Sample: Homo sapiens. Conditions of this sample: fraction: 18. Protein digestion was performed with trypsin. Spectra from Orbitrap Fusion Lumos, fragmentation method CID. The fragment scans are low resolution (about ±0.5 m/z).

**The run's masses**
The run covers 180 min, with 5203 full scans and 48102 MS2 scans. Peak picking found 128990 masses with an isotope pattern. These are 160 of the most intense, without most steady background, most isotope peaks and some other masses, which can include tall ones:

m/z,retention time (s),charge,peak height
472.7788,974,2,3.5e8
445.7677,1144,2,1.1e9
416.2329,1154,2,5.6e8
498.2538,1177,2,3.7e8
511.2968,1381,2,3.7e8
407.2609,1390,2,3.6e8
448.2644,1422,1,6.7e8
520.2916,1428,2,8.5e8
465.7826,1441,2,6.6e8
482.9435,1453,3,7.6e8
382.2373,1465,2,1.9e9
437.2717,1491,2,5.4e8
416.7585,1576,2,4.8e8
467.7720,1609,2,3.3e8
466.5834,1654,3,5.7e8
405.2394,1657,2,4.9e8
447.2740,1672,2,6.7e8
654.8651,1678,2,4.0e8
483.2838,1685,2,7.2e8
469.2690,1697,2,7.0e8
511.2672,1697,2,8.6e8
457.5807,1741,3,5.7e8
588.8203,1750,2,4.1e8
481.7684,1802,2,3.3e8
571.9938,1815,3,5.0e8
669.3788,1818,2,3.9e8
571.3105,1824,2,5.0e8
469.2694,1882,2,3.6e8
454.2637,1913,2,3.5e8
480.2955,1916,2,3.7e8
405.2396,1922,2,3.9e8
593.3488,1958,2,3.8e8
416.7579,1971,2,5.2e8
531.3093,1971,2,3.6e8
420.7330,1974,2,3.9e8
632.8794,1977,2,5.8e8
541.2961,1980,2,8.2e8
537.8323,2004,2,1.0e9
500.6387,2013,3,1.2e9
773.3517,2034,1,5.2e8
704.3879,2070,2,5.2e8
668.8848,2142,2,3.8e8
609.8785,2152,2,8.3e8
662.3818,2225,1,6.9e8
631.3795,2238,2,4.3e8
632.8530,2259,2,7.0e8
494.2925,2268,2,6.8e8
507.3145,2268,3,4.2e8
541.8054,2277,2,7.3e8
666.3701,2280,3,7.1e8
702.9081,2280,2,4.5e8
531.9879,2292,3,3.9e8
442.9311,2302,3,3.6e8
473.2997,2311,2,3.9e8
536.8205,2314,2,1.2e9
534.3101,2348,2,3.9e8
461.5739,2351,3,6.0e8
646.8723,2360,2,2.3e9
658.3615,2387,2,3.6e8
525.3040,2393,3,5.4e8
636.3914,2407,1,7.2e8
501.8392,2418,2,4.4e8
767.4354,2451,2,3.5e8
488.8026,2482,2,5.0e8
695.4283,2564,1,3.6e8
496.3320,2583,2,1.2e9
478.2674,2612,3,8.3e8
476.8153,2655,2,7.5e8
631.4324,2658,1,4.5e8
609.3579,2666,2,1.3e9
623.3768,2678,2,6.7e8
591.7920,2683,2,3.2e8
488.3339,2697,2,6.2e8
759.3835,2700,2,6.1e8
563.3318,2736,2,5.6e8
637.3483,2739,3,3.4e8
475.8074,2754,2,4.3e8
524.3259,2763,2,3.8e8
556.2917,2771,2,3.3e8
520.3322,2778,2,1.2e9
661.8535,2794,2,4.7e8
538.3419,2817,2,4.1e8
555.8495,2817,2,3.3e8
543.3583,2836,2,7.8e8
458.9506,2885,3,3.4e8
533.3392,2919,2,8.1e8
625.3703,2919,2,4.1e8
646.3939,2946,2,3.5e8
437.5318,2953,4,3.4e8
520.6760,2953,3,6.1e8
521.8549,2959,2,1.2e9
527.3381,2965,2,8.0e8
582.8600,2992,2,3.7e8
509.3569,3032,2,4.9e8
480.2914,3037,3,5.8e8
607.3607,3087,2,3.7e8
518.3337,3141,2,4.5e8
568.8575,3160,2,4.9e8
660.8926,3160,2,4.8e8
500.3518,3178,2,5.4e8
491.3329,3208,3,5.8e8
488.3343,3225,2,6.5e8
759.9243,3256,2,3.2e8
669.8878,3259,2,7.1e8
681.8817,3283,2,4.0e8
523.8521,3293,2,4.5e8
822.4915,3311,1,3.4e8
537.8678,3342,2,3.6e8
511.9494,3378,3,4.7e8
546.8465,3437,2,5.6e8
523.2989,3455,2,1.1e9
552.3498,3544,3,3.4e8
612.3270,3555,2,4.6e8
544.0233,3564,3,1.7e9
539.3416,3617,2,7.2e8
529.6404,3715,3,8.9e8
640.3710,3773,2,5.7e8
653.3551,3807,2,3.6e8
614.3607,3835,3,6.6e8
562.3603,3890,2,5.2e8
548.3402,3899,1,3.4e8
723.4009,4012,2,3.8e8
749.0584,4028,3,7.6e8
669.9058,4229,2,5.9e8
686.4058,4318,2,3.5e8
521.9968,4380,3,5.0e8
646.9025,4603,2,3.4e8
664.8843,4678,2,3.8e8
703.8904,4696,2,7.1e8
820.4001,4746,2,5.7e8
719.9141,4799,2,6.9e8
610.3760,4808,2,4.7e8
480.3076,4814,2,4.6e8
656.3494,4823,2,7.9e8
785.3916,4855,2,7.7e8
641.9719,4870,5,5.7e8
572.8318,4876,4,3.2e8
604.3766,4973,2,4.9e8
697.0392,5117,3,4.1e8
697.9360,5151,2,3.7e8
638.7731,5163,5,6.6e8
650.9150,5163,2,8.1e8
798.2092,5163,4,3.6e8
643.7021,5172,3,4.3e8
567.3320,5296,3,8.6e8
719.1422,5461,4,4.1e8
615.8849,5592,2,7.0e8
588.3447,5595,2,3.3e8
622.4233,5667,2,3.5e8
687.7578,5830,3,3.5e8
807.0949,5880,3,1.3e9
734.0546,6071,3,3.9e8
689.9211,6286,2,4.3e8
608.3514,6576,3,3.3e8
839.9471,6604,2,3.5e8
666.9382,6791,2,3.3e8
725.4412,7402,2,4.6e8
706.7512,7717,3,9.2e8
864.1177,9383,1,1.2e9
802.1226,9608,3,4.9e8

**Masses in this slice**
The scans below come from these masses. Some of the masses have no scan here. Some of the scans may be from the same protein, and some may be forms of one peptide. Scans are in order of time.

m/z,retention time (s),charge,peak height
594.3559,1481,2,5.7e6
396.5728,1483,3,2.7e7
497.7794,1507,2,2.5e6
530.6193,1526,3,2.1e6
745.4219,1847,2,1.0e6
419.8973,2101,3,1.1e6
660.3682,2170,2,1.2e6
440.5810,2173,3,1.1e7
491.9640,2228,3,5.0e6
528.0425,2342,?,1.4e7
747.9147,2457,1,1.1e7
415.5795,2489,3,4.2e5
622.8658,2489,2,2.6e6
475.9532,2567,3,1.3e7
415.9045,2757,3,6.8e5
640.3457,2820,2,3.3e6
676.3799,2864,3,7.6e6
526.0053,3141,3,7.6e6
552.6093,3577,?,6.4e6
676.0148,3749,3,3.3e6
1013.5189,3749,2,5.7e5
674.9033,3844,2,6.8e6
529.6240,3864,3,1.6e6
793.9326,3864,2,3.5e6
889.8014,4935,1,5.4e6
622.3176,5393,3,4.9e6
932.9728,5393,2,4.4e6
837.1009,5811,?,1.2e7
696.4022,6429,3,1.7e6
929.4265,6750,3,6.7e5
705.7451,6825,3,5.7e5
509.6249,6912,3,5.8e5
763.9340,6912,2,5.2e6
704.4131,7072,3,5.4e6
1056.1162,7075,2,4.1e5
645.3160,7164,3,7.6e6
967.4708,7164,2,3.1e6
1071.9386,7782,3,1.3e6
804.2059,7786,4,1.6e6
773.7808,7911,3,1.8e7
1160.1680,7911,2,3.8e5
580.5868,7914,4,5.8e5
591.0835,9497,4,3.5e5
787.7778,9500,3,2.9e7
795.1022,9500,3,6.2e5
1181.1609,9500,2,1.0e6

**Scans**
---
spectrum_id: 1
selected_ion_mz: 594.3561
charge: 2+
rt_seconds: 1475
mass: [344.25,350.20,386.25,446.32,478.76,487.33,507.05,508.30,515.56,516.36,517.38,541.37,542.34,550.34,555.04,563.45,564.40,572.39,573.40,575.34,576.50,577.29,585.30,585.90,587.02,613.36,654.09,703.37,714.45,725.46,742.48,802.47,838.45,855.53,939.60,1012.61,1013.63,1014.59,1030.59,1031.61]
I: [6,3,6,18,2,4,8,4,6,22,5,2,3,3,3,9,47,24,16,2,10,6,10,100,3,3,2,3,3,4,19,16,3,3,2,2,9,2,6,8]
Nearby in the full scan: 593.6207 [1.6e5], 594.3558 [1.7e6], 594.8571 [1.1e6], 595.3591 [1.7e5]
Match: [+229.1629]-RVQELTGR
Certainty: secure, 99%
From: UDP-glucose 4-epimerase (GALE, Q14376)
Identified fragments:
| m/z | ion |
|---|---|
| 386.25 | b1 |
| 446.32 | y4 |
| 575.34 | y5 |
| 613.36 | b3 |
| 703.37 | y6 |
| 714.45 | a4 |
| 725.46 | b4-NH3 |
| 742.48 | b4 |
| 802.47 | y7 |
| 838.45 | b5-NH3 |
| 855.53 | b5 |
| 939.60 | b6-NH3 |
| 1013.63 | b7 |
| 1014.59 | b7+i |

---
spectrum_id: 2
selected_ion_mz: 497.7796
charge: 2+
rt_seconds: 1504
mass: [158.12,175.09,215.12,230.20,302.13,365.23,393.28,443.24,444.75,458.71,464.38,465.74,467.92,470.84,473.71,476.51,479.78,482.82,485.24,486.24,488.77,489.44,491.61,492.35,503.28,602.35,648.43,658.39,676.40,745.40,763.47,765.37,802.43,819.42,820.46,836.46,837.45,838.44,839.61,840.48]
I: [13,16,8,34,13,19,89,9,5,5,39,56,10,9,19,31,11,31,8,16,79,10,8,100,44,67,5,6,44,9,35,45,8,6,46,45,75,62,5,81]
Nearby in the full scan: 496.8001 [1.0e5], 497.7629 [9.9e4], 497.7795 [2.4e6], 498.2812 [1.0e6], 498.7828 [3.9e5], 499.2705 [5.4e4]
Match: [+229.1629]-YVPSSGR
Certainty: secure, 99%
From: Synaptotagmin-8 (SYT8, Q8NBV8)
Identified fragments:
| m/z | ion |
|---|---|
| 158.12 | y1-NH3 |
| 175.09 | y1 |
| 215.12 | y2-NH3 |
| 302.13 | y3-NH3 |
| 365.23 | a1 |
| 393.28 | b1 |
| 464.38 | a2 |
| 485.24 | y5-H2O |
| 486.24 | y5-NH3 |
| 488.77 | prec-H2O²⁺ |
| 492.35 | b2 |
| 503.28 | y5 |
| 602.35 | y6 |
| 648.43 | a4 |
| 658.39 | b4-H2O |
| 676.40 | b4 |
| 745.40 | b5-H2O |
| 763.47 | b5 |
| 802.43 | b6-H2O |
| 820.46 | b6 |

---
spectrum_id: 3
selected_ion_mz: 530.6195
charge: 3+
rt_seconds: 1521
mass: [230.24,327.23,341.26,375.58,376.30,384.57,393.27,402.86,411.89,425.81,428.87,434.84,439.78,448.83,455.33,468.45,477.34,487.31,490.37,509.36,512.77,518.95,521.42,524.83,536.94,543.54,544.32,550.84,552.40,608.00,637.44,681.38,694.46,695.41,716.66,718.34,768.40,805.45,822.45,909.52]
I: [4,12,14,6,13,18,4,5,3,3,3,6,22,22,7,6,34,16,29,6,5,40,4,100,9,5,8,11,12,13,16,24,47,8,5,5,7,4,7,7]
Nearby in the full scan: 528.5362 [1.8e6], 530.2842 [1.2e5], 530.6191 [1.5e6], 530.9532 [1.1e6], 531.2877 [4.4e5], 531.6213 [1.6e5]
Match: [+229.1629]-QEGHSQGFNK[+229.1629]
Certainty: secure, 99%
From: Dehydrodolichyl diphosphate synthase complex subunit DHDDS (DHDDS, Q86SQ9)
Identified fragments:
| m/z | ion |
|---|---|
| 341.26 | b4²⁺ |
| 376.30 | y1 |
| 384.57 | b5²⁺ |
| 439.78 | b6-H2O²⁺ |
| 448.83 | b6²⁺ |
| 455.33 | y6²⁺ |
| 477.34 | b7²⁺ |
| 487.31 | b2 |
| 490.37 | y2 |
| 524.83 | prec-H2O³⁺ |
| 544.32 | b3 |
| 550.84 | b8²⁺ |
| 552.40 | y8²⁺ |
| 608.00 | b9²⁺ or y9-H2O²⁺ |
| 637.44 | y3 |
| 681.38 | b4 |
| 694.46 | y4 |
| 695.41 | y4+i |
| 768.40 | b5 |
| 805.45 | y5-NH3 |
| 822.45 | y5 |
| 909.52 | y6 |

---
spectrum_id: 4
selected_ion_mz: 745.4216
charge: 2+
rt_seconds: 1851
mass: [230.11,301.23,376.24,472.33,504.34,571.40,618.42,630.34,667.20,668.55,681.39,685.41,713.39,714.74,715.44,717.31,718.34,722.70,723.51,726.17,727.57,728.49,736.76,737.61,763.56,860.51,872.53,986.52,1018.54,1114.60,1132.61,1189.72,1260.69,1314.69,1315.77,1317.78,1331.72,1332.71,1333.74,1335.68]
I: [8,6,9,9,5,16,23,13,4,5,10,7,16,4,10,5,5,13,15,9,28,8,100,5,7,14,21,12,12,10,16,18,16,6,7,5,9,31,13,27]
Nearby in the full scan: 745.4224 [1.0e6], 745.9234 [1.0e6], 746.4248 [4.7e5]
Match: [+229.1629]-AGNGTLENQK[+229.1629]
Certainty: secure, 99%
From: Nuclear factor of activated T-cells 5 (NFAT5, O94916)
Identified fragments:
| m/z | ion |
|---|---|
| 301.23 | b1 |
| 376.24 | y1 |
| 472.33 | b3 |
| 504.34 | y2 |
| 618.42 | y3 |
| 630.34 | b5 |
| 715.44 | a6 |
| 736.76 | prec-H2O²⁺ |
| 860.51 | y5 |
| 872.53 | b7 |
| 986.52 | b8 |
| 1018.54 | y7 |
| 1114.60 | b9 |
| 1132.61 | y8 |
| 1189.72 | y9 |

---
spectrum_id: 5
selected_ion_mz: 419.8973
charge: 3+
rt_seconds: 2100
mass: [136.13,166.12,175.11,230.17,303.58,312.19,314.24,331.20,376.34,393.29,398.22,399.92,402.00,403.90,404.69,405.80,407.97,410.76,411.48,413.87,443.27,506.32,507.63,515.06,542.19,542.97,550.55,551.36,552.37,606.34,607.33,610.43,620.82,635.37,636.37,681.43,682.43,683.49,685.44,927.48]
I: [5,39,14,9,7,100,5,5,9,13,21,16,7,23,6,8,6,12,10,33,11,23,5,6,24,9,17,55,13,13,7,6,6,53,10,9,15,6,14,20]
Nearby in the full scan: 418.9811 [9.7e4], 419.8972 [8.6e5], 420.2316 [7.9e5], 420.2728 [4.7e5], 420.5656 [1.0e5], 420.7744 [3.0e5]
Match: [+229.1629]-YLEYERR
Certainty: secure, 99%
From: Interferon regulatory factor 2-binding protein 1 (IRF2BP1, Q8IU81)
Identified fragments:
| m/z | ion |
|---|---|
| 136.13 | Y immonium |
| 166.12 | y2²⁺ |
| 175.11 | y1 |
| 312.19 | y4²⁺ |
| 314.24 | y2-NH3 |
| 331.20 | y2 |
| 393.29 | b1 |
| 399.92 | b4²⁺ |
| 413.87 | prec-H2O³⁺ |
| 443.27 | y3-NH3 |
| 506.32 | b2 |
| 542.19 | b6²⁺ |
| 606.34 | y4-NH3 |
| 635.37 | b3 |
| 636.37 | b3+i |
| 927.48 | b5 |

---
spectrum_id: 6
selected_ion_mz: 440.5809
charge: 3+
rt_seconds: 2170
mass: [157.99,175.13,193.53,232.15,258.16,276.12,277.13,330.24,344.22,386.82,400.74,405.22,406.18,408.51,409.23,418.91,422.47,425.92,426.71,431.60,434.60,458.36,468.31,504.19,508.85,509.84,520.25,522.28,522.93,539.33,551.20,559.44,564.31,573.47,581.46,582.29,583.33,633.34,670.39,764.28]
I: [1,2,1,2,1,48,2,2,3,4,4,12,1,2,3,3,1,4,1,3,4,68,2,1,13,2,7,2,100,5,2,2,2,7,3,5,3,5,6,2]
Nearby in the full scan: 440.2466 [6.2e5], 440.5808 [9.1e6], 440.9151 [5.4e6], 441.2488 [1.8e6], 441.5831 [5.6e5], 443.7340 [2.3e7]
Match: [+229.1629]-RVAMIDETR
Certainty: secure, 99%
From: MICOS complex subunit MIC60 (IMMT, Q16891)
Identified fragments:
| m/z | ion |
|---|---|
| 175.13 | y1 |
| 276.12 | y2 |
| 344.22 | b4²⁺ |
| 400.74 | b5²⁺ |
| 405.22 | y3 |
| 406.18 | y3+i |
| 409.23 | y7-H2O²⁺ |
| 458.36 | b6²⁺ |
| 520.25 | y4 |
| 522.93 | b7²⁺ |
| 539.33 | b3-NH3 |
| 564.31 | b8-H2O²⁺ |
| 573.47 | b8²⁺ |
| 633.34 | y5 |
| 670.39 | b4-NH3 |

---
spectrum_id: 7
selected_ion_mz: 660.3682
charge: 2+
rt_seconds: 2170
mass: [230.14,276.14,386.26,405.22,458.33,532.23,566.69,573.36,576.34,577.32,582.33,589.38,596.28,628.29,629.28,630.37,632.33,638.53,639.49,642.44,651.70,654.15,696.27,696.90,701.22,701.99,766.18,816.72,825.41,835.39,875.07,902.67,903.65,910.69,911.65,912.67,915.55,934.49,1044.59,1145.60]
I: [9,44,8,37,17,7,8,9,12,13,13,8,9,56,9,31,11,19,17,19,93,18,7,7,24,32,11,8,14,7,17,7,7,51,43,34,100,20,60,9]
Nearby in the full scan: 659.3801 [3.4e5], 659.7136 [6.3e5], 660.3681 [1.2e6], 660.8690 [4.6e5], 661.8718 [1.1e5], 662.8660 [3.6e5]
The same neutral mass as scan 6, at another charge and at about the same time. Shared peaks include that scan's b6²⁺, b8²⁺, y2 and y3.
Match: [+229.1629]-RVAMIDETR
Certainty: probable, 95%
From: MICOS complex subunit MIC60 (IMMT, Q16891)
Identified fragments:
| m/z | ion |
|---|---|
| 276.14 | y2 |
| 386.26 | b1 |
| 405.22 | y3 |
| 458.33 | b6²⁺ |
| 573.36 | b8²⁺ |
| 651.70 | prec-H2O²⁺ |
| 835.39 | y7 |
| 915.55 | b6 |
| 934.49 | y8 |
| 1044.59 | b7 |
| 1145.60 | b8 |

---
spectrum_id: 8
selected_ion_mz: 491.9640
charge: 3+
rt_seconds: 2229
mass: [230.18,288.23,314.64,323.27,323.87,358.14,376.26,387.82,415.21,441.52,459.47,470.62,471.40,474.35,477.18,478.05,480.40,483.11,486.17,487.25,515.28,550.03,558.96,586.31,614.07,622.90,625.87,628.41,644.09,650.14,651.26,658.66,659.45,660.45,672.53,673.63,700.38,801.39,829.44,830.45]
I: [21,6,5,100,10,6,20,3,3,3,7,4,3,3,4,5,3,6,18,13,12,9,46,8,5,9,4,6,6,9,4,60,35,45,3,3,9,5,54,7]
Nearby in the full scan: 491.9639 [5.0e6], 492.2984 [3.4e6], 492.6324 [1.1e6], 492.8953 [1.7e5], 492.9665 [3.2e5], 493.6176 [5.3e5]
Match: [+229.1629]-QEVNELRK[+229.1629]
Certainty: secure, 99%
From: Golgin subfamily B member 1 (GOLGB1, Q14789)
Identified fragments:
| m/z | ion |
|---|---|
| 323.27 | y3²⁺ |
| 358.14 | b1 |
| 376.26 | y1 |
| 387.82 | y4²⁺ |
| 415.21 | b5²⁺ |
| 486.17 | prec-H2O³⁺ |
| 515.28 | y2-NH3 |
| 550.03 | b7²⁺ or y7-H2O²⁺ |
| 558.96 | y7²⁺ |
| 586.31 | b3 |
| 628.41 | y3-NH3 |
| 700.38 | b4 |
| 829.44 | b5 |
| 830.45 | b5+i |

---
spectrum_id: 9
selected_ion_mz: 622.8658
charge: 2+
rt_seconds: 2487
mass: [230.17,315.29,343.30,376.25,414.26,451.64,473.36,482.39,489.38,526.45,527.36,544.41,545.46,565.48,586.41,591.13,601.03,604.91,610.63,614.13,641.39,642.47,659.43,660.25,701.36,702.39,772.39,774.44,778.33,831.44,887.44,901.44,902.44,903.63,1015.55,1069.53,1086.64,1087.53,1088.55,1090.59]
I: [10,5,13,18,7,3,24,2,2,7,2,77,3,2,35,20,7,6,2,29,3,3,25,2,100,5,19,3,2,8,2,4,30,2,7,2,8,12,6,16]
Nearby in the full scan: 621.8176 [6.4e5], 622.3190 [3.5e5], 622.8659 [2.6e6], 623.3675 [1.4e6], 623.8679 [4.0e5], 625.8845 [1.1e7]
Match: [+229.1629]-LAGDDAPK[+229.1629]
Certainty: secure, 99%
From: Chromodomain-helicase-DNA-binding protein 9 (CHD9, Q3L8U1)
Identified fragments:
| m/z | ion |
|---|---|
| 315.29 | a1 |
| 343.30 | b1 |
| 376.25 | y1 |
| 414.26 | b2 |
| 473.36 | y2 |
| 526.45 | y3-H2O |
| 544.41 | y3 |
| 545.46 | y3+i |
| 586.41 | b4 |
| 614.13 | prec-H2O²⁺ |
| 641.39 | y4-H2O |
| 659.43 | y4 |
| 660.25 | y4+i |
| 701.36 | b5 |
| 702.39 | b5+i |
| 772.39 | b6 |
| 774.44 | y5 |
| 831.44 | y6 |
| 902.44 | y7 |
| 903.63 | y7+i |

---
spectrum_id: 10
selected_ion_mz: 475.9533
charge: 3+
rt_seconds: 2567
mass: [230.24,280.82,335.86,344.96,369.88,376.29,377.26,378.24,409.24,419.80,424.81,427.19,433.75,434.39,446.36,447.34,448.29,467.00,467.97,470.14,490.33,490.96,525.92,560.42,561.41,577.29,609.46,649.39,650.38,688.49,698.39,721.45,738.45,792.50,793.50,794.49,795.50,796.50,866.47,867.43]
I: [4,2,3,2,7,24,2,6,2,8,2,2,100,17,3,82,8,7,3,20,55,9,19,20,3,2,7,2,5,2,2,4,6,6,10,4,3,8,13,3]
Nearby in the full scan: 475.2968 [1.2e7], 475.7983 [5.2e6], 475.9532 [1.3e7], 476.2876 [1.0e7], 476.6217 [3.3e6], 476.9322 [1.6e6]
Match: [+229.1629]-HLEEQIAK[+229.1629]
Certainty: secure, 99%
From: Kinetochore protein NDC80 homolog (NDC80, O14777)
Identified fragments:
| m/z | ion |
|---|---|
| 280.82 | y3²⁺ |
| 369.88 | b4²⁺ |
| 376.29 | y1 |
| 377.26 | y1+i |
| 409.24 | y5²⁺ |
| 424.81 | b5-H2O²⁺ |
| 433.75 | b5²⁺ |
| 447.34 | y2 |
| 448.29 | y2+i |
| 470.14 | prec-H2O³⁺ |
| 490.33 | b6²⁺ |
| 525.92 | b7²⁺ |
| 560.42 | y3 |
| 561.41 | y3+i |
| 609.46 | b3 |
| 688.49 | y4 |
| 738.45 | b4 |
| 866.47 | b5 |
| 867.43 | b5+i |

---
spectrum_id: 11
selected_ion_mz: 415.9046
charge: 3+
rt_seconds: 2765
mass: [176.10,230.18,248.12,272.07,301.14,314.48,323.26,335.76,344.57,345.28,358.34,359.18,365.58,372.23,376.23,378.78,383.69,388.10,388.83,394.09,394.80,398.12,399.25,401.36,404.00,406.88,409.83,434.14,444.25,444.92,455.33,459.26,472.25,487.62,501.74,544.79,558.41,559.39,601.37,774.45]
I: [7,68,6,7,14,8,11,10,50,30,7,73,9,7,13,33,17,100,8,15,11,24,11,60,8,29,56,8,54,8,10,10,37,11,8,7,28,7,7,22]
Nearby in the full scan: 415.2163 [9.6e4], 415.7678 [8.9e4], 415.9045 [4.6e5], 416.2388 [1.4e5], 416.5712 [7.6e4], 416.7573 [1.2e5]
Match: [+229.1629]-ASAVSELSPR
Certainty: secure, 99%
From: Thyroid hormone receptor-associated protein 3 (THRAP3, Q9Y2W1)
Identified fragments:
| m/z | ion |
|---|---|
| 272.07 | y2 |
| 301.14 | b1 or y5²⁺ |
| 323.26 | b5²⁺ |
| 335.76 | y6-H2O²⁺ |
| 344.57 | y6²⁺ |
| 359.18 | y3 |
| 378.78 | b6-H2O²⁺ |
| 388.10 | b6²⁺ or b2 |
| 394.09 | y7²⁺ |
| 409.83 | prec-H2O³⁺ |
| 444.25 | b7²⁺ |
| 455.33 | y4-NH3 |
| 459.26 | b3 |
| 472.25 | y4 |
| 487.62 | b8²⁺ |
| 558.41 | b4 |
| 559.39 | b4+i |
| 601.37 | y5 |
| 774.45 | b6 |

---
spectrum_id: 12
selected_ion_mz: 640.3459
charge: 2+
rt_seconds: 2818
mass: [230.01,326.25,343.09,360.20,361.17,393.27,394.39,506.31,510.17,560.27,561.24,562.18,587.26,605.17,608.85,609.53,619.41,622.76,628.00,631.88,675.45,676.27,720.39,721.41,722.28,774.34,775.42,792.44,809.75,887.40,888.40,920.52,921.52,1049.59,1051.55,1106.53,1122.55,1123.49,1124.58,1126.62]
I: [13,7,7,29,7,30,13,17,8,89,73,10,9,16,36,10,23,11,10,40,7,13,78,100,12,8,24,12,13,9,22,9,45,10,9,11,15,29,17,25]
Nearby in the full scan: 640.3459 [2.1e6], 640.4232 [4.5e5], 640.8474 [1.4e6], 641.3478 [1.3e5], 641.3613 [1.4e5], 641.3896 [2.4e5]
Match: [+229.1629]-YLVDAEQGR
Certainty: secure, 99%
From: ER membrane protein complex subunit 1 (EMC1, Q8N766)
Identified fragments:
| m/z | ion |
|---|---|
| 343.09 | y3-NH3 |
| 360.20 | y3 |
| 361.17 | y3+i |
| 393.27 | b1 |
| 506.31 | b2 |
| 560.27 | y5 |
| 587.26 | b3-H2O |
| 675.45 | y6 |
| 720.39 | b4 |
| 774.34 | y7 |
| 887.40 | y8 |
| 920.52 | b6 |

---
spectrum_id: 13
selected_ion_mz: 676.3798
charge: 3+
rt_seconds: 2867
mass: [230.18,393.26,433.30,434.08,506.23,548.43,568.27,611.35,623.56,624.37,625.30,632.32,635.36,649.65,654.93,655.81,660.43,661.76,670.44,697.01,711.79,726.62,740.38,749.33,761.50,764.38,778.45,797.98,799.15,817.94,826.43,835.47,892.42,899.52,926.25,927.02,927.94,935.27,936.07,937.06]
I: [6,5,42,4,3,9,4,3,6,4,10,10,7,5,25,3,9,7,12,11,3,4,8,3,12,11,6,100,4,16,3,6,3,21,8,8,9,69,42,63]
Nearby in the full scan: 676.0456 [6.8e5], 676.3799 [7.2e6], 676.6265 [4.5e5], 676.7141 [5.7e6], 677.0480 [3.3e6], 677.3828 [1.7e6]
Match: [+229.1629]-YLEEQK[+229.1629]TEN[+0.9840]GK[+229.1629]
Certainty: secure, 99%
From: Thyroid hormone receptor-associated protein 3 (THRAP3, Q9Y2W1)
Identified fragments:
| m/z | ion |
|---|---|
| 393.26 | b1 |
| 433.30 | y2 |
| 506.23 | b2 |
| 548.43 | y3 |
| 568.27 | y6²⁺ |
| 623.56 | y7-H2O²⁺ |
| 625.30 | b6²⁺ |
| 632.32 | y7²⁺ |
| 635.36 | b3 |
| 660.43 | y4-NH3 |
| 670.44 | prec-H2O³⁺ |
| 697.01 | y8²⁺ |
| 740.38 | b8²⁺ |
| 761.50 | y9²⁺ |
| 764.38 | b4 |
| 778.45 | y5 |
| 797.98 | b9²⁺ |
| 826.43 | b10²⁺ |
| 892.42 | b5 |

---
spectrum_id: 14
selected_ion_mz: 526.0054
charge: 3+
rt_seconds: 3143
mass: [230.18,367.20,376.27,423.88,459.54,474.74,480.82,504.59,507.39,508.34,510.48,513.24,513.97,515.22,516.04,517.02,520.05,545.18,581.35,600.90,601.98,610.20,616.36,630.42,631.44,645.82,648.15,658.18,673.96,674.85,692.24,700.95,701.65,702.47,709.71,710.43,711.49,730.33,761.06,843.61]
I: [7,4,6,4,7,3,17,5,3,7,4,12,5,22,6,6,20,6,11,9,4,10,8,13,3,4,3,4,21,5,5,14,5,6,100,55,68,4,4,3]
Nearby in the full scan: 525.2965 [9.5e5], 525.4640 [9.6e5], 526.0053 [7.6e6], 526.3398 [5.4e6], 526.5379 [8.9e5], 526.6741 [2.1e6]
Match: [+229.1629]-SVIENAK[+229.1629]K[+229.1629]
Certainty: favoured, 80%
Other contenders: [+229.1629]-SEVAAGVK[+229.1629]K[+229.1629] - outside chance, 5%; something unlisted - outside chance, 15%
Another sequence also explains some of the peaks.
From: MICOS complex subunit MIC60 (IMMT, Q16891), if the peptide is right
Identified fragments (best match):
| m/z | ion |
|---|---|
| 376.27 | y1 |
| 520.05 | prec-H2O³⁺ |
| 581.35 | y6²⁺ |
| 600.90 | b7²⁺ |
| 630.42 | y7²⁺ |
| 843.61 | b6 |

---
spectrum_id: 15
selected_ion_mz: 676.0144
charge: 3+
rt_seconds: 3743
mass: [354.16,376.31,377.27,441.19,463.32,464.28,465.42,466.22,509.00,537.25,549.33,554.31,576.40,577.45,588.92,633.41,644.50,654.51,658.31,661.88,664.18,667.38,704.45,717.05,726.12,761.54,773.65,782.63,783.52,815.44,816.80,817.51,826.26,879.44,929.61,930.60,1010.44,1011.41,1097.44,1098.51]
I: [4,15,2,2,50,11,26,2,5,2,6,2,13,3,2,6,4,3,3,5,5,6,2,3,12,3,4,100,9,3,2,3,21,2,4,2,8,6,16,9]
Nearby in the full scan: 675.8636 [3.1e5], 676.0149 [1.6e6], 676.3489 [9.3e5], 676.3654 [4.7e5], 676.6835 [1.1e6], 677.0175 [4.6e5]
Match: [+229.1629]-QNYDEMSPAGQISK[+229.1629]
Certainty: secure, 99%
From: Golgin subfamily B member 1 (GOLGB1, Q14789)
Identified fragments:
| m/z | ion |
|---|---|
| 376.31 | y1 |
| 377.27 | y1+i |
| 463.32 | y2 |
| 464.28 | y2+i |
| 465.42 | y7²⁺ |
| 509.00 | y8²⁺ |
| 549.33 | b7²⁺ |
| 576.40 | y3 |
| 577.45 | y3+i |
| 588.92 | b8-H2O²⁺ |
| 633.41 | b9²⁺ |
| 661.88 | b10²⁺ |
| 704.45 | y4 |
| 726.12 | b11²⁺ |
| 761.54 | y5 |
| 782.63 | b12²⁺ |
| 815.44 | y6-NH3 |
| 879.44 | b5 |
| 929.61 | y7 |
| 930.60 | y7+i |
| 1010.44 | b6 |
| 1011.41 | b6+i |
| 1097.44 | b7 |
| 1098.51 | b7+i |

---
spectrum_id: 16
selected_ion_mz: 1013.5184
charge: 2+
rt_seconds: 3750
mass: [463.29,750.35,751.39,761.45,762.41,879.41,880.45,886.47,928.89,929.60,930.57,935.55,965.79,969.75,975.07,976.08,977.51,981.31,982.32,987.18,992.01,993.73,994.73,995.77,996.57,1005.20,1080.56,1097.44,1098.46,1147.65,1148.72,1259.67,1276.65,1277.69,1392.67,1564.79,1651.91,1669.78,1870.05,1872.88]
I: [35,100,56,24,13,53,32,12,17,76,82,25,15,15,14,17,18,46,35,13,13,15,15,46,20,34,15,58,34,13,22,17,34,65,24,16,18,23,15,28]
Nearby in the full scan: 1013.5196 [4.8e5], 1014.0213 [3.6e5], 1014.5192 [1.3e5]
The same neutral mass as scan 15, at another charge and at about the same time. The peaks in common include scan 15's b5, b7, y2, y5 and y7.
Match: [+229.1629]-QNYDEMSPAGQISK[+229.1629]
Certainty: probable, 90%
From: Golgin subfamily B member 1 (GOLGB1, Q14789)
Identified fragments:
| m/z | ion |
|---|---|
| 463.29 | y2 |
| 750.35 | b4 |
| 751.39 | b4+i |
| 761.45 | y5 |
| 762.41 | y5+i |
| 879.41 | b5 |
| 880.45 | b5+i |
| 929.60 | y7 |
| 1080.56 | b7-NH3 |
| 1097.44 | b7 |
| 1098.46 | b7+i |
| 1147.65 | y9 |
| 1259.67 | y10-NH3 |
| 1276.65 | y10 |

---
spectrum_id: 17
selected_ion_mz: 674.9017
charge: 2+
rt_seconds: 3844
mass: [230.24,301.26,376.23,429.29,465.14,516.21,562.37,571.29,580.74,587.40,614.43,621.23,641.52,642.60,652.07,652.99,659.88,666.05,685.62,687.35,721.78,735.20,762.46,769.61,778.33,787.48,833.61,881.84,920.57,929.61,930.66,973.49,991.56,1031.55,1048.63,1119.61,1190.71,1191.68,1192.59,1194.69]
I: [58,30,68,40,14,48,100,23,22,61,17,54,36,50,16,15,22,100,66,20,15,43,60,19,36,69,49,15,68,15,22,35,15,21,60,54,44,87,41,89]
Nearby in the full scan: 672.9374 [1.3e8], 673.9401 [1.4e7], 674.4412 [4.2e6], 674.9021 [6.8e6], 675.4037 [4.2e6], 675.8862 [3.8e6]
Match: [+229.1629]-AQSASLWK[+229.1629]
Certainty: secure, 99%
From: Integrator complex subunit 9 (INTS9, Q9NV88)
Identified fragments:
| m/z | ion |
|---|---|
| 301.26 | b1 |
| 376.23 | y1 |
| 429.29 | b2 |
| 516.21 | b3 |
| 562.37 | y2 |
| 587.40 | b4 |
| 666.05 | prec-H2O²⁺ |
| 762.46 | y4 |
| 769.61 | b6-H2O |
| 787.48 | b6 |
| 833.61 | y5 |
| 920.57 | y6 |
| 973.49 | b7 |
| 1031.55 | y7-NH3 |
| 1048.63 | y7 |

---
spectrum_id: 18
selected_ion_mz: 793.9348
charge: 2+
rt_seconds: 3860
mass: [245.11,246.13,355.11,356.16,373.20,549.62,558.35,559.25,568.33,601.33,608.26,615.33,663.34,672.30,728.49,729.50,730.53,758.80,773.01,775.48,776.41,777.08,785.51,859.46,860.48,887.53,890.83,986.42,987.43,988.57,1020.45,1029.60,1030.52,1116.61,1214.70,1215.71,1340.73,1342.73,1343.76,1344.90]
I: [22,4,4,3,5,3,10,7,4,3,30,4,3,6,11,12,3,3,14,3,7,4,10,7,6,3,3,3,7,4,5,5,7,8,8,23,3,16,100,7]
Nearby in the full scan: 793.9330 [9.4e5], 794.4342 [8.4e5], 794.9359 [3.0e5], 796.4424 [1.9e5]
Match: [+229.1629]-ASAVGIGTTQVQPE
Certainty: secure, 99%
From: MICOS complex subunit MIC60 (IMMT, Q16891)
Identified fragments:
| m/z | ion |
|---|---|
| 245.11 | y2 |
| 355.11 | y3-H2O |
| 373.20 | y3 |
| 558.35 | b4 |
| 615.33 | b5 |
| 728.49 | b6 |
| 785.51 | b7 |
| 859.46 | y8 |
| 987.43 | b9 |
| 988.57 | b9+i |
| 1029.60 | y10 |
| 1214.70 | b11 |
| 1342.73 | b12 |

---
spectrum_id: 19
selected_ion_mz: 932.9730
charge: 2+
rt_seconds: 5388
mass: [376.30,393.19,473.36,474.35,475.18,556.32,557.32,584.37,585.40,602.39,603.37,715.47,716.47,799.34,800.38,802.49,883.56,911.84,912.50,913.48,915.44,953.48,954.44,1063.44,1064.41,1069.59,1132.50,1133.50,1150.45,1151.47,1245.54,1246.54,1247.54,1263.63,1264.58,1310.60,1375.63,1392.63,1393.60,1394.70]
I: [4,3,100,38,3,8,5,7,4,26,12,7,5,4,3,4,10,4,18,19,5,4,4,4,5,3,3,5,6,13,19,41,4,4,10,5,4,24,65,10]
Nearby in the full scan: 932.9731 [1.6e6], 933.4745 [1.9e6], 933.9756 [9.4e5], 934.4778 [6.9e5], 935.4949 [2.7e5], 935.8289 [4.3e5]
Match: [+229.1629]-YYDQIC[+47.9847]SIEPK[+229.1629]
Certainty: probable, 90%
From: Programmed cell death 6-interacting protein (PDCD6IP, Q8WUM4)
Identified fragments:
| m/z | ion |
|---|---|
| 376.30 | y1 |
| 393.19 | b1 |
| 473.36 | y2 |
| 474.35 | y2+i |
| 556.32 | b2 |
| 584.37 | y3-H2O |
| 602.39 | y3 |
| 603.37 | y3+i |
| 715.47 | y4 |
| 799.34 | b4 |
| 802.49 | y5 |
| 912.50 | b5 |
| 953.48 | y6 |
| 1063.44 | b6 |
| 1132.50 | b7-H2O |
| 1133.50 | b7-NH3 |
| 1150.45 | b7 |
| 1245.54 | b8-H2O |
| 1246.54 | b8-NH3 |
| 1247.54 | b8-NH3+i |
| 1263.63 | b8 |
| 1375.63 | b9-NH3 |
| 1392.63 | b9 |

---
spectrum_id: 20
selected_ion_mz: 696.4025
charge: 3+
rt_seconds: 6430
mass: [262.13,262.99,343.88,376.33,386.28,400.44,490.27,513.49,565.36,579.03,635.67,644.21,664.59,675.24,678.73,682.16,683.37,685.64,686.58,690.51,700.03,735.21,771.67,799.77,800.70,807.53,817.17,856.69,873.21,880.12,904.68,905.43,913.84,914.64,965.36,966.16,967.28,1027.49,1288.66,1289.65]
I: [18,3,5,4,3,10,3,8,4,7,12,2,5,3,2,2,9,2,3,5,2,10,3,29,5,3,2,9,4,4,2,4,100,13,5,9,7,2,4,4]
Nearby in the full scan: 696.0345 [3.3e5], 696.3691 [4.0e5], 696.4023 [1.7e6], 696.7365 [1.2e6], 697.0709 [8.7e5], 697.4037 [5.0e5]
Match: [+229.1629]-VK[+229.1629]IPEMLQAEIDSR
Certainty: secure, 99%
From: Rho guanine nucleotide exchange factor 11 (ARHGEF11, O15085)
Identified fragments:
| m/z | ion |
|---|---|
| 262.13 | y2 |
| 343.88 | b2²⁺ |
| 400.44 | b3²⁺ |
| 490.27 | y4 |
| 513.49 | b5²⁺ |
| 579.03 | b6²⁺ |
| 635.67 | b7²⁺ |
| 686.58 | b2 |
| 735.21 | b9²⁺ |
| 771.67 | a3 |
| 799.77 | b10²⁺ or b3 |
| 880.12 | y13²⁺ |
| 904.68 | b12-H2O²⁺ |
| 913.84 | b12²⁺ |
| 1288.66 | y11 |
| 1289.65 | y11+i |

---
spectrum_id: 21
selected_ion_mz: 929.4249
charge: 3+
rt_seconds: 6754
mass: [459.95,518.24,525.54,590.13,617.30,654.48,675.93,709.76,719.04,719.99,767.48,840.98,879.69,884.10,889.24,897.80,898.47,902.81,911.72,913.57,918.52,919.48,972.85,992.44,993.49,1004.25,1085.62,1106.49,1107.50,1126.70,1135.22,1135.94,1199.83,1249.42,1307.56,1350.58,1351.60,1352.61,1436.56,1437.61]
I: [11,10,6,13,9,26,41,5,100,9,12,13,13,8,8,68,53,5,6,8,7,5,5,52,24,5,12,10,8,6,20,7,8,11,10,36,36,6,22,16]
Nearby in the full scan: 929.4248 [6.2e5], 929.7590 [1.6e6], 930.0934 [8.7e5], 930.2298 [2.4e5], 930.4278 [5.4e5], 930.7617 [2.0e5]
Match: [+229.1629]-AHFFADMEEEPFNPDYVEVDR
Certainty: secure, 99%
From: Chromodomain-helicase-DNA-binding protein 9 (CHD9, Q3L8U1)
Identified fragments:
| m/z | ion |
|---|---|
| 459.95 | b6²⁺ |
| 518.24 | y4 |
| 590.13 | b8²⁺ |
| 617.30 | y5 |
| 654.48 | b9²⁺ |
| 675.93 | y11²⁺ |
| 709.76 | b10-H2O²⁺ |
| 719.04 | b10²⁺ |
| 767.48 | b11²⁺ |
| 840.98 | b12²⁺ |
| 897.80 | b13²⁺ |
| 918.52 | b6 |
| 992.44 | y8 |
| 993.49 | y8+i |
| 1004.25 | b15²⁺ |
| 1085.62 | b16²⁺ |
| 1106.49 | y9 |
| 1107.50 | y9+i |
| 1135.22 | b17²⁺ |
| 1199.83 | b18²⁺ |
| 1249.42 | b19²⁺ |
| 1307.56 | b9 |
| 1350.58 | y11 |
| 1351.60 | y11+i |
| 1436.56 | b10 |
| 1437.61 | b10+i |

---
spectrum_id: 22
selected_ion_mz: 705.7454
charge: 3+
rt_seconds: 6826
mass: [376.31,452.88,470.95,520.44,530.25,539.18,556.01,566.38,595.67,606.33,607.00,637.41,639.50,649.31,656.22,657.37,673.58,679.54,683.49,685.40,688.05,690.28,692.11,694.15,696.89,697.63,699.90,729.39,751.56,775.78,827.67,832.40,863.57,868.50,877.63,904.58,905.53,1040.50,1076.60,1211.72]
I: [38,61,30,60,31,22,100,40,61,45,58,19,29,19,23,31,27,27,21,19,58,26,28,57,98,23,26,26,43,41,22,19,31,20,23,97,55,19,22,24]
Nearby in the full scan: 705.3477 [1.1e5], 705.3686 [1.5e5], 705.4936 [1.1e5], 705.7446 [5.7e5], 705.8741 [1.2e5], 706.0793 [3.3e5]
Match: [+229.1629]-QPSADVLVATPGALW[+3.9949]K[+229.1629]
Certainty: probable, 90%
From: Probable ATP-dependent RNA helicase DDX28 (DDX28, Q9NUL7)
Identified fragments:
| m/z | ion |
|---|---|
| 376.31 | y1 |
| 452.88 | y6²⁺ |
| 470.95 | b7²⁺ |
| 520.44 | b8²⁺ |
| 539.18 | y8²⁺ |
| 556.01 | b9²⁺ |
| 566.38 | y2 |
| 606.33 | b10²⁺ |
| 679.54 | y3 |
| 683.49 | b12²⁺ |
| 699.90 | prec-H2O³⁺ |
| 775.78 | b14²⁺ |
| 827.67 | b6 |
| 904.58 | y6 |
| 905.53 | y6+i |
| 1076.60 | y8 |
| 1211.72 | b10 |

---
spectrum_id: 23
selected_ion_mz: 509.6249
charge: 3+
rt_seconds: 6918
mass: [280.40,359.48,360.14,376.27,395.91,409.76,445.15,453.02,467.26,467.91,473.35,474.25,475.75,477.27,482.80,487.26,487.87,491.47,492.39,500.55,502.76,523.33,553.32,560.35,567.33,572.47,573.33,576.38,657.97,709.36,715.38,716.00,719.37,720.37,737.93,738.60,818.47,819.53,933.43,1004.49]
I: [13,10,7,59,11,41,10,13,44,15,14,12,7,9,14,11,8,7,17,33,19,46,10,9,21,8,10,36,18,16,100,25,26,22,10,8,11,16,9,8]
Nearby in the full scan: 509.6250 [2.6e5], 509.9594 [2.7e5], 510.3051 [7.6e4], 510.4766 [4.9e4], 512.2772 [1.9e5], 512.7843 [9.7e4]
Match: [+229.1629]-DLFNVDAFK[+229.1629]
Certainty: secure, 99%
From: Kinetochore protein NDC80 homolog (NDC80, O14777)
Identified fragments:
| m/z | ion |
|---|---|
| 360.14 | b4²⁺ |
| 376.27 | y1 |
| 395.91 | y5-H2O²⁺ |
| 409.76 | b5²⁺ |
| 467.26 | b6²⁺ |
| 502.76 | b7²⁺ |
| 523.33 | y2 |
| 567.33 | b8-H2O²⁺ |
| 576.38 | b8²⁺ or y3-H2O |
| 709.36 | y4 |
| 719.37 | b4 |
| 818.47 | b5 |
| 933.43 | b6 |
| 1004.49 | b7 |

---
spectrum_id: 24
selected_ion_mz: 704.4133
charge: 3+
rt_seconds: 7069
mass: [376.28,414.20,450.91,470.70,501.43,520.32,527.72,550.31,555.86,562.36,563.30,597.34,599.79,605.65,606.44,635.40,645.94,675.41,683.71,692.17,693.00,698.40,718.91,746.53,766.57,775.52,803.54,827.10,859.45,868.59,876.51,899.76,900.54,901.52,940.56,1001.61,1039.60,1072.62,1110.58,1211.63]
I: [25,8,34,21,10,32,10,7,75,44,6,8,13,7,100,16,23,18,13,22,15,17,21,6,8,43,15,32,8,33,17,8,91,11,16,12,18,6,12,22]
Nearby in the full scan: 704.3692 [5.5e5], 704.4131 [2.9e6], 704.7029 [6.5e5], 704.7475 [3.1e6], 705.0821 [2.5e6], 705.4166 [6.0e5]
Against scan 22, the neutral mass is about 4.00 Da lighter. Recurring here: that scan's b8²⁺, b9²⁺, b10, b10²⁺, b14²⁺ and y1. Moved by the same mass, divided by the ion's charge: scan 22's y2 to 562.36, y3 to 675.41, y6 to 900.54, y6²⁺ to 450.91, y8 to 1072.62.
Match: [+229.1629]-QPSADVLVATPGALWK[+229.1629]
Certainty: secure, 99%
From: Probable ATP-dependent RNA helicase DDX28 (DDX28, Q9NUL7)
Identified fragments:
| m/z | ion |
|---|---|
| 376.28 | y1 |
| 414.20 | b6²⁺ |
| 450.91 | y6²⁺ |
| 501.43 | y7²⁺ |
| 520.32 | b8²⁺ |
| 555.86 | b9²⁺ |
| 562.36 | y2 |
| 563.30 | y2+i |
| 597.34 | b10-H2O²⁺ |
| 606.44 | b10²⁺ |
| 645.94 | b11-H2O²⁺ |
| 675.41 | y3 |
| 683.71 | b12²⁺ or y11-H2O²⁺ |
| 698.40 | prec-H2O³⁺ |
| 718.91 | b13²⁺ |
| 746.53 | y4 |
| 766.57 | b14-H2O²⁺ |
| 775.52 | b14²⁺ |
| 803.54 | y5 |
| 859.45 | b15-H2O²⁺ |
| 868.59 | b15²⁺ |
| 900.54 | y6 |
| 901.52 | y6+i |
| 940.56 | b7 |
| 1001.61 | y7 |
| 1039.60 | b8 |
| 1072.62 | y8 |
| 1110.58 | b9 |
| 1211.63 | b10 |

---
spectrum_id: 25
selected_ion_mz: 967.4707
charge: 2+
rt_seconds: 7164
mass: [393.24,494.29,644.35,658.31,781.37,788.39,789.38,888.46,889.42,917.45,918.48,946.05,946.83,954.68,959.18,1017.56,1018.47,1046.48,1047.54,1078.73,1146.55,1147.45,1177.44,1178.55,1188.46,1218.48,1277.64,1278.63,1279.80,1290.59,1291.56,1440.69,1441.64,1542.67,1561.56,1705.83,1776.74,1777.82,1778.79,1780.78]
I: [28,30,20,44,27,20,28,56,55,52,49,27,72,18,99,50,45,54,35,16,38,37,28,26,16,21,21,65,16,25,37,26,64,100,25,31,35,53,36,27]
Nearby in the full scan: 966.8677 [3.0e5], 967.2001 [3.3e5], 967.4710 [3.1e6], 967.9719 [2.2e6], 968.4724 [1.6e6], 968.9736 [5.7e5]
Match: [+229.1629]-YTYMEEMLGNVAGAR
Certainty: secure, 99%
From: Crooked neck-like protein 1 (CRNKL1, Q9BZJ0)
Identified fragments:
| m/z | ion |
|---|---|
| 393.24 | b1 |
| 494.29 | b2 |
| 644.35 | y7 |
| 788.39 | b4 |
| 888.46 | y9 |
| 917.45 | b5 |
| 1017.56 | y10 |
| 1046.48 | b6 |
| 1047.54 | b6+i |
| 1146.55 | y11 |
| 1177.44 | b7 |
| 1178.55 | b7+i |
| 1277.64 | y12 |
| 1290.59 | b8 |
| 1440.69 | y13 |
| 1542.67 | b11-H2O |

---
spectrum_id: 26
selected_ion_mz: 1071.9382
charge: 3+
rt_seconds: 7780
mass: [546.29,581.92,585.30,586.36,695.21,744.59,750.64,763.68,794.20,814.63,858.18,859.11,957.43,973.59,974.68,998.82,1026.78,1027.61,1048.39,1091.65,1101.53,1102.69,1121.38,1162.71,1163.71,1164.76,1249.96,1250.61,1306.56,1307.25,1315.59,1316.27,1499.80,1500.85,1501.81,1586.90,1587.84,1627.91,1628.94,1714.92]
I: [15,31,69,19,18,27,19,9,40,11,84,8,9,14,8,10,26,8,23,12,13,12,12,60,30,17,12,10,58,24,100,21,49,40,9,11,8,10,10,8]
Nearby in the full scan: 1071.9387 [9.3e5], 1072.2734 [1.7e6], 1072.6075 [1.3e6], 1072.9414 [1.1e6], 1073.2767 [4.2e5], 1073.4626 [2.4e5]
Match: [+229.1629]-VLHALQEAAPEVVQPTTVQSSTIPSLLR
Certainty: probable, 90%
From: Probable ATP-dependent RNA helicase DDX28 (DDX28, Q9NUL7)
Identified fragments:
| m/z | ion |
|---|---|
| 546.29 | b8²⁺ |
| 581.92 | b9²⁺ |
| 585.30 | y5 |
| 586.36 | y5+i |
| 695.21 | b11²⁺ |
| 744.59 | b12²⁺ |
| 750.64 | y14²⁺ |
| 763.68 | b5 |
| 794.20 | b13²⁺ |
| 814.63 | y15²⁺ |
| 858.18 | b14²⁺ |
| 957.43 | b16²⁺ |
| 973.59 | y9 |
| 974.68 | y9+i |
| 998.82 | b17-H2O²⁺ |
| 1026.78 | y19²⁺ |
| 1091.65 | b8 |
| 1101.53 | y10 |
| 1121.38 | b19²⁺ |
| 1162.71 | b9 |
| 1163.71 | b9+i |
| 1306.56 | b23-H2O²⁺ or b23-NH3²⁺ |
| 1315.59 | b23²⁺ |
| 1499.80 | y14 |
| 1500.85 | y14+i |
| 1586.90 | b13 |
| 1587.84 | b13+i |
| 1627.91 | y15 |
| 1628.94 | y15+i |
| 1714.92 | b14 |

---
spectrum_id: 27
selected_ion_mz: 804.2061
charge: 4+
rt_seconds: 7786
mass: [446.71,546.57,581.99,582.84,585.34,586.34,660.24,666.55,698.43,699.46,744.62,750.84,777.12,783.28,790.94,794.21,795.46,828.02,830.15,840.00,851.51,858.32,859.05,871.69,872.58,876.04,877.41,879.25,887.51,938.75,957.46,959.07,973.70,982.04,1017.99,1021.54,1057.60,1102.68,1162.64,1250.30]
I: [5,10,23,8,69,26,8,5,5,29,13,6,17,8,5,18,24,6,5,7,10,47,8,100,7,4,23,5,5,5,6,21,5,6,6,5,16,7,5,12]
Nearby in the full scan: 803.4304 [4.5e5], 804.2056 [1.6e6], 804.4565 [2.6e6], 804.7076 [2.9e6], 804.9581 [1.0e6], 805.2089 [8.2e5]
Same neutral mass as scan 26, in a different charge state and at about the same time. Recurring here: that scan's b8²⁺, b9, b9²⁺, b12²⁺, b13²⁺, b14²⁺, y5 and y9.
Match: [+229.1629]-VLHALQEAAPEVVQPTTVQSSTIPSLLR
Certainty: probable, 90%
From: Probable ATP-dependent RNA helicase DDX28 (DDX28, Q9NUL7)
Identified fragments:
| m/z | ion |
|---|---|
| 546.57 | b8²⁺ |
| 581.99 | b9²⁺ |
| 585.34 | y5 |
| 586.34 | y5+i |
| 698.43 | y6 |
| 744.62 | b12²⁺ |
| 794.21 | b13²⁺ |
| 858.32 | b14²⁺ |
| 973.70 | y9 |
| 1057.60 | b18²⁺ |
| 1162.64 | b9 |

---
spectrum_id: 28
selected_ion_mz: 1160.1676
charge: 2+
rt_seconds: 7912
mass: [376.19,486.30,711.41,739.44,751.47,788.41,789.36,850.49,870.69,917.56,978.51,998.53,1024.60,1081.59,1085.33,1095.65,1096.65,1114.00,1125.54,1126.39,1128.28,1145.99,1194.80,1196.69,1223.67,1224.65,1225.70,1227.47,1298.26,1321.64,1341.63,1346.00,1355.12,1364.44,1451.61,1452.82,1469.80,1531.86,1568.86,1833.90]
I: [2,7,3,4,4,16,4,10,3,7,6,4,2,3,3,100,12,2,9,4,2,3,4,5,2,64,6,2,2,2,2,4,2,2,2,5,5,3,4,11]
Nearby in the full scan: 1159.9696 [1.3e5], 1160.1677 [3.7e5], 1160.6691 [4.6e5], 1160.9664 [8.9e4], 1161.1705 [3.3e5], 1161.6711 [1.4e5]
Match: [+229.1629]-QQPPAVQFVPPLPEWK[+229.1629]
Certainty: secure, 99%
From: Lysine-specific histone demethylase 1A (KDM1A, O60341)
Identified fragments:
| m/z | ion |
|---|---|
| 376.19 | y1 |
| 486.30 | b2 |
| 751.47 | b5 |
| 788.41 | y4 |
| 789.36 | y4+i |
| 850.49 | b6 |
| 917.56 | y14²⁺ |
| 978.51 | b7 |
| 998.53 | y6 |
| 1095.65 | y7 |
| 1096.65 | y7+i |
| 1125.54 | b8 |
| 1126.39 | b8+i |
| 1194.80 | y8 |
| 1196.69 | a9 |
| 1224.65 | b9 |
| 1225.70 | b9+i |
| 1321.64 | b10 |
| 1341.63 | y9 |
| 1452.82 | y10-NH3 |
| 1469.80 | y10 |
| 1531.86 | b12 |
| 1568.86 | y11 |
| 1833.90 | y14 |

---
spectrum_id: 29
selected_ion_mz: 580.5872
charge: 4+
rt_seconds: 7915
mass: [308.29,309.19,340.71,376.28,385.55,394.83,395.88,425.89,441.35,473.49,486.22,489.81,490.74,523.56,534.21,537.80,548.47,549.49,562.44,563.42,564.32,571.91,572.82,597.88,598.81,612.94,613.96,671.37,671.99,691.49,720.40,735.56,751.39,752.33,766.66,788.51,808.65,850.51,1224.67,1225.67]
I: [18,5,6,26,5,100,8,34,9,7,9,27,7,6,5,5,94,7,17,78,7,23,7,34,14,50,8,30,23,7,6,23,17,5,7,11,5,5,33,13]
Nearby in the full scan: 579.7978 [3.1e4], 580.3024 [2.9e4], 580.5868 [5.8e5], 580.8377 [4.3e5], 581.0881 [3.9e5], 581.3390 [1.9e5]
Same neutral mass as scan 28, in a different charge state and at about the same time. The peaks in common include that scan's b2, b5, b6, b9, y1 and y4.
Match: [+229.1629]-QQPPAVQFVPPLPEWK[+229.1629]
Certainty: secure, 99%
From: Lysine-specific histone demethylase 1A (KDM1A, O60341)
Identified fragments:
| m/z | ion |
|---|---|
| 340.71 | b4²⁺ |
| 376.28 | y1 |
| 394.83 | y4²⁺ |
| 425.89 | b6²⁺ |
| 486.22 | b2 |
| 489.81 | b7²⁺ |
| 548.47 | y7²⁺ |
| 562.44 | y2 |
| 563.42 | b8²⁺ |
| 597.88 | y8²⁺ |
| 612.94 | b9²⁺ |
| 671.37 | y9²⁺ |
| 691.49 | y3 |
| 735.56 | y10²⁺ |
| 751.39 | b5 |
| 752.33 | b5+i |
| 766.66 | b12²⁺ |
| 788.51 | y4 |
| 850.51 | b6 |
| 1224.67 | b9 |
| 1225.67 | b9+i |

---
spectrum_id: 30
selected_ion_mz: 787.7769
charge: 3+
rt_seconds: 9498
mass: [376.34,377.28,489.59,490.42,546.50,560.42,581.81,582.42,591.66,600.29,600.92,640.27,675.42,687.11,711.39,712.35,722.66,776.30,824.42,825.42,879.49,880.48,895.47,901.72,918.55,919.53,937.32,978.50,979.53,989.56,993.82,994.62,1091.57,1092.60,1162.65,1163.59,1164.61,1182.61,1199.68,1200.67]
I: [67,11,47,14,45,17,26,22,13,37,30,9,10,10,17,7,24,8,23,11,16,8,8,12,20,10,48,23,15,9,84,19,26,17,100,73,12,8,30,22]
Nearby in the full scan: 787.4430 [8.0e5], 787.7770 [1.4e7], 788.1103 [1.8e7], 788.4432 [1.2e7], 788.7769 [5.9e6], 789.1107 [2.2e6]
Match: [+229.1629]-EMIFEVLAPLAENDAIK[+229.1629]
Certainty: secure, 99%
From: Rap1 GTPase-GDP dissociation stimulator 1 (RAP1GDS1, P52306)
Identified fragments:
| m/z | ion |
|---|---|
| 376.34 | y1 |
| 377.28 | y1+i |
| 546.50 | b7²⁺ |
| 560.42 | y3 |
| 581.81 | b8²⁺ |
| 600.29 | y9²⁺ |
| 675.42 | y4 |
| 687.11 | b10²⁺ |
| 722.66 | b11²⁺ |
| 879.49 | b5 |
| 880.48 | b5+i |
| 901.72 | b14²⁺ |
| 918.55 | y6 |
| 919.53 | y6+i |
| 937.32 | b15²⁺ |
| 978.50 | b6 |
| 979.53 | b6+i |
| 989.56 | y7 |
| 993.82 | b16²⁺ |
| 1091.57 | b7 |
| 1092.60 | b7+i |
| 1162.65 | b8 |
| 1163.59 | b8+i |
| 1199.68 | y9 |
| 1200.67 | y9+i |

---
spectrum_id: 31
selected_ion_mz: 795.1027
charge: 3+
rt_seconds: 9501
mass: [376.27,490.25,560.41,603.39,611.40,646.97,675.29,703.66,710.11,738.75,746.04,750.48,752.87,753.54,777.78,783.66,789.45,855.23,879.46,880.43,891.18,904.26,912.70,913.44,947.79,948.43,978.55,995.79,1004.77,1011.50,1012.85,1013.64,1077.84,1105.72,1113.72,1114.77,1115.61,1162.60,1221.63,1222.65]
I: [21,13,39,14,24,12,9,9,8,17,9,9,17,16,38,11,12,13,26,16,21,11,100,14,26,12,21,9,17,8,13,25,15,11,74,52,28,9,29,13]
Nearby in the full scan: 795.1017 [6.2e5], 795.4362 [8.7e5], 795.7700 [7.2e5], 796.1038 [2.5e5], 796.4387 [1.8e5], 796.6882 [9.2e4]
Against scan 30, this peptide measures about 21.98 Da heavier. Recurring here: scan 30's b5, b6, b8, y1, y3 and y4. Shifted by that mass, divided by the ion's charge: that scan's b14²⁺ to 912.70, b16²⁺ to 1004.77, y7 to 1011.50, y9 to 1221.63, y9²⁺ to 611.40.
Match: [+229.1629]-EMIFEVLAPLAENDAIK[+229.1629], carrying a sodium ion in place of a proton (+21.982 Da) at an undetermined site
Certainty: probable, 90%
From: Rap1 GTPase-GDP dissociation stimulator 1 (RAP1GDS1, P52306)
Identified fragments:
| m/z | ion |
|---|---|
| 376.27 | y1 |
| 490.25 | b2 |
| 560.41 | y3 |
| 603.39 | b3 |
| 611.40 | y9²⁺ |
| 646.97 | y10²⁺ |
| 675.29 | y4 |
| 703.66 | y11²⁺ |
| 750.48 | b4 |
| 752.87 | y12²⁺ |
| 789.45 | y5 |
| 855.23 | b13²⁺ |
| 879.46 | b5 |
| 880.43 | b5+i |
| 891.18 | y14²⁺ |
| 912.70 | b14²⁺ |
| 947.79 | y15²⁺ or b15²⁺ |
| 978.55 | b6 |
| 1004.77 | b16²⁺ |
| 1011.50 | y7 |
| 1162.60 | b8 |
| 1221.63 | y9 |
| 1222.65 | y9+i |

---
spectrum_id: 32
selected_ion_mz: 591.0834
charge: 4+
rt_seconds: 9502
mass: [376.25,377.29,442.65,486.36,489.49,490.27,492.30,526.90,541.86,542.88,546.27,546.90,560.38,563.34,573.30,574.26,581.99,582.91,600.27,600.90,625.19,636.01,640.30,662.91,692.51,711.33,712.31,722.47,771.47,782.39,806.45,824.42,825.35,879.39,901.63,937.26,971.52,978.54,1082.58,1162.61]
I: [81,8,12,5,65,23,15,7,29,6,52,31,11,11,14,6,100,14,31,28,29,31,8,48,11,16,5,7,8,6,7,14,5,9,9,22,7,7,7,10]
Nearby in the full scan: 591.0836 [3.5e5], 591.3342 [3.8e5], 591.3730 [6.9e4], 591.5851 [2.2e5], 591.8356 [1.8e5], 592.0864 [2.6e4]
Same neutral mass as scan 30, at another charge and at about the same time. The peaks in common include that scan's b7²⁺, b8, b8²⁺, b14²⁺, b15²⁺, y1, y3 and y9²⁺.
Match: [+229.1629]-EMIFEVLAPLAENDAIK[+229.1629]
Certainty: secure, 99%
From: Rap1 GTPase-GDP dissociation stimulator 1 (RAP1GDS1, P52306)
Identified fragments:
| m/z | ion |
|---|---|
| 376.25 | y1 |
| 377.29 | y1+i |
| 489.49 | y2 |
| 546.27 | b7²⁺ |
| 560.38 | y3 |
| 573.30 | b8-H2O²⁺ or b8-NH3²⁺ |
| 581.99 | b8²⁺ |
| 600.27 | y9²⁺ |
| 636.01 | y10²⁺ |
| 692.51 | y11²⁺ |
| 771.47 | y5-H2O |
| 806.45 | y13²⁺ |
| 879.39 | b5 |
| 901.63 | b14²⁺ |
| 937.26 | b15²⁺ |
| 971.52 | y7-H2O |
| 978.54 | b6 |
| 1162.61 | b8 |

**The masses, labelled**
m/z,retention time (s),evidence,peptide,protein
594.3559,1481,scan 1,[+229.1629]-RVQELTGR,GALE
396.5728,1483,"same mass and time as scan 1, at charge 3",[+229.1629]-RVQELTGR,GALE
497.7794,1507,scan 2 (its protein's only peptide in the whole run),[+229.1629]-YVPSSGR,SYT8 (rests on one peptide)
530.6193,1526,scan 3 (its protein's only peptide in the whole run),[+229.1629]-QEGHSQGFNK[+229.1629],DHDDS (rests on one peptide)
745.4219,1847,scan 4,[+229.1629]-AGNGTLENQK[+229.1629],NFAT5
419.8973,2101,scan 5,[+229.1629]-YLEYERR,IRF2BP1
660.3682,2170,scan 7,[+229.1629]-RVAMIDETR,IMMT
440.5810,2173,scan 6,[+229.1629]-RVAMIDETR,IMMT
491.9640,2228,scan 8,[+229.1629]-QEVNELRK[+229.1629],GOLGB1
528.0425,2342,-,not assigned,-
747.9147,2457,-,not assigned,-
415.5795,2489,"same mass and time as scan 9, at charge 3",[+229.1629]-LAGDDAPK[+229.1629],CHD9
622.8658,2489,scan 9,[+229.1629]-LAGDDAPK[+229.1629],CHD9
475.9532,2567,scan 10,[+229.1629]-HLEEQIAK[+229.1629],NDC80
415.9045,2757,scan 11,[+229.1629]-ASAVSELSPR,THRAP3
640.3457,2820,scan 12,[+229.1629]-YLVDAEQGR,EMC1
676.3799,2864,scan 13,[+229.1629]-YLEEQK[+229.1629]TEN[+0.9840]GK[+229.1629],THRAP3
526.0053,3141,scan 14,[+229.1629]-SVIENAK[+229.1629]K[+229.1629] (uncertain),"IMMT, if the peptide is right"
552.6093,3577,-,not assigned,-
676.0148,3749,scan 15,[+229.1629]-QNYDEMSPAGQISK[+229.1629],GOLGB1
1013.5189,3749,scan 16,[+229.1629]-QNYDEMSPAGQISK[+229.1629],GOLGB1
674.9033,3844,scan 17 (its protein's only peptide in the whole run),[+229.1629]-AQSASLWK[+229.1629],INTS9 (rests on one peptide)
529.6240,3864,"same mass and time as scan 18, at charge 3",[+229.1629]-ASAVGIGTTQVQPE,IMMT
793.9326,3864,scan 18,[+229.1629]-ASAVGIGTTQVQPE,IMMT
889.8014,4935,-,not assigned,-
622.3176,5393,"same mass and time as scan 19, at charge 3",[+229.1629]-YYDQIC[+47.9847]SIEPK[+229.1629],PDCD6IP
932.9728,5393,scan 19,[+229.1629]-YYDQIC[+47.9847]SIEPK[+229.1629],PDCD6IP
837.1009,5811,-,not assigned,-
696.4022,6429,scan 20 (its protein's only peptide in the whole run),[+229.1629]-VK[+229.1629]IPEMLQAEIDSR,ARHGEF11 (rests on one peptide)
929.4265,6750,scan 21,[+229.1629]-AHFFADMEEEPFNPDYVEVDR,CHD9
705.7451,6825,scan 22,[+229.1629]-QPSADVLVATPGALW[+3.9949]K[+229.1629],DDX28
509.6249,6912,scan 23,[+229.1629]-DLFNVDAFK[+229.1629],NDC80
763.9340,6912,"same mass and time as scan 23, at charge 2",[+229.1629]-DLFNVDAFK[+229.1629],NDC80
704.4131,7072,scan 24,[+229.1629]-QPSADVLVATPGALWK[+229.1629],DDX28
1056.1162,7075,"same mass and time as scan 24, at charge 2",[+229.1629]-QPSADVLVATPGALWK[+229.1629],DDX28
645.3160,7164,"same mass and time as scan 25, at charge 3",[+229.1629]-YTYMEEMLGNVAGAR,CRNKL1
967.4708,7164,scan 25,[+229.1629]-YTYMEEMLGNVAGAR,CRNKL1
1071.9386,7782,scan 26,[+229.1629]-VLHALQEAAPEVVQPTTVQSSTIPSLLR,DDX28
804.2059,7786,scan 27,[+229.1629]-VLHALQEAAPEVVQPTTVQSSTIPSLLR,DDX28
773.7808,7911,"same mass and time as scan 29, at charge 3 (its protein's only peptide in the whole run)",[+229.1629]-QQPPAVQFVPPLPEWK[+229.1629],KDM1A (rests on one peptide)
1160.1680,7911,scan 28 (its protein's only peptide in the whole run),[+229.1629]-QQPPAVQFVPPLPEWK[+229.1629],KDM1A (rests on one peptide)
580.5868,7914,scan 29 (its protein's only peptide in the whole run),[+229.1629]-QQPPAVQFVPPLPEWK[+229.1629],KDM1A (rests on one peptide)
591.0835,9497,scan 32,[+229.1629]-EMIFEVLAPLAENDAIK[+229.1629],RAP1GDS1
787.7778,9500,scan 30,[+229.1629]-EMIFEVLAPLAENDAIK[+229.1629],RAP1GDS1
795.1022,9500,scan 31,[+229.1629]-EMIFEVLAPLAENDAIK[+229.1629] with a sodium ion in place of a proton (+21.982 Da) (unlocalised),RAP1GDS1
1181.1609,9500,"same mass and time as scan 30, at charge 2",[+229.1629]-EMIFEVLAPLAENDAIK[+229.1629],RAP1GDS1

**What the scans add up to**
- Scans 6, 7 and 18: 2 peptides of MICOS complex subunit MIC60 (IMMT, Q16891). These scans cover residues 644-652 and 745-758 of its 758 residues. Scan 14 may belong here too.
- Scans 8, 15 and 16: 2 peptides of Golgin subfamily B member 1 (GOLGB1, Q14789). These scans cover residues 961-974 and 3148-3155 of its 3259 residues.
- Scans 9 and 21: 2 peptides of Chromodomain-helicase-DNA-binding protein 9 (CHD9, Q3L8U1). These scans cover residues 757-777 and 2498-2505 of its 2897 residues.
- Scans 10 and 23: 2 peptides of Kinetochore protein NDC80 homolog (NDC80, O14777). These scans cover residues 256-264 and 599-606 of its 642 residues.
- Scans 11 and 13: 2 peptides of Thyroid hormone receptor-associated protein 3 (THRAP3, Q9Y2W1). These scans cover residues 236-245 and 348-358 of its 955 residues.
- Scans 22, 24, 26 and 27: 2 peptides of Probable ATP-dependent RNA helicase DDX28 (DDX28, Q9NUL7). These scans cover residues 137-164 and 253-268 of its 540 residues.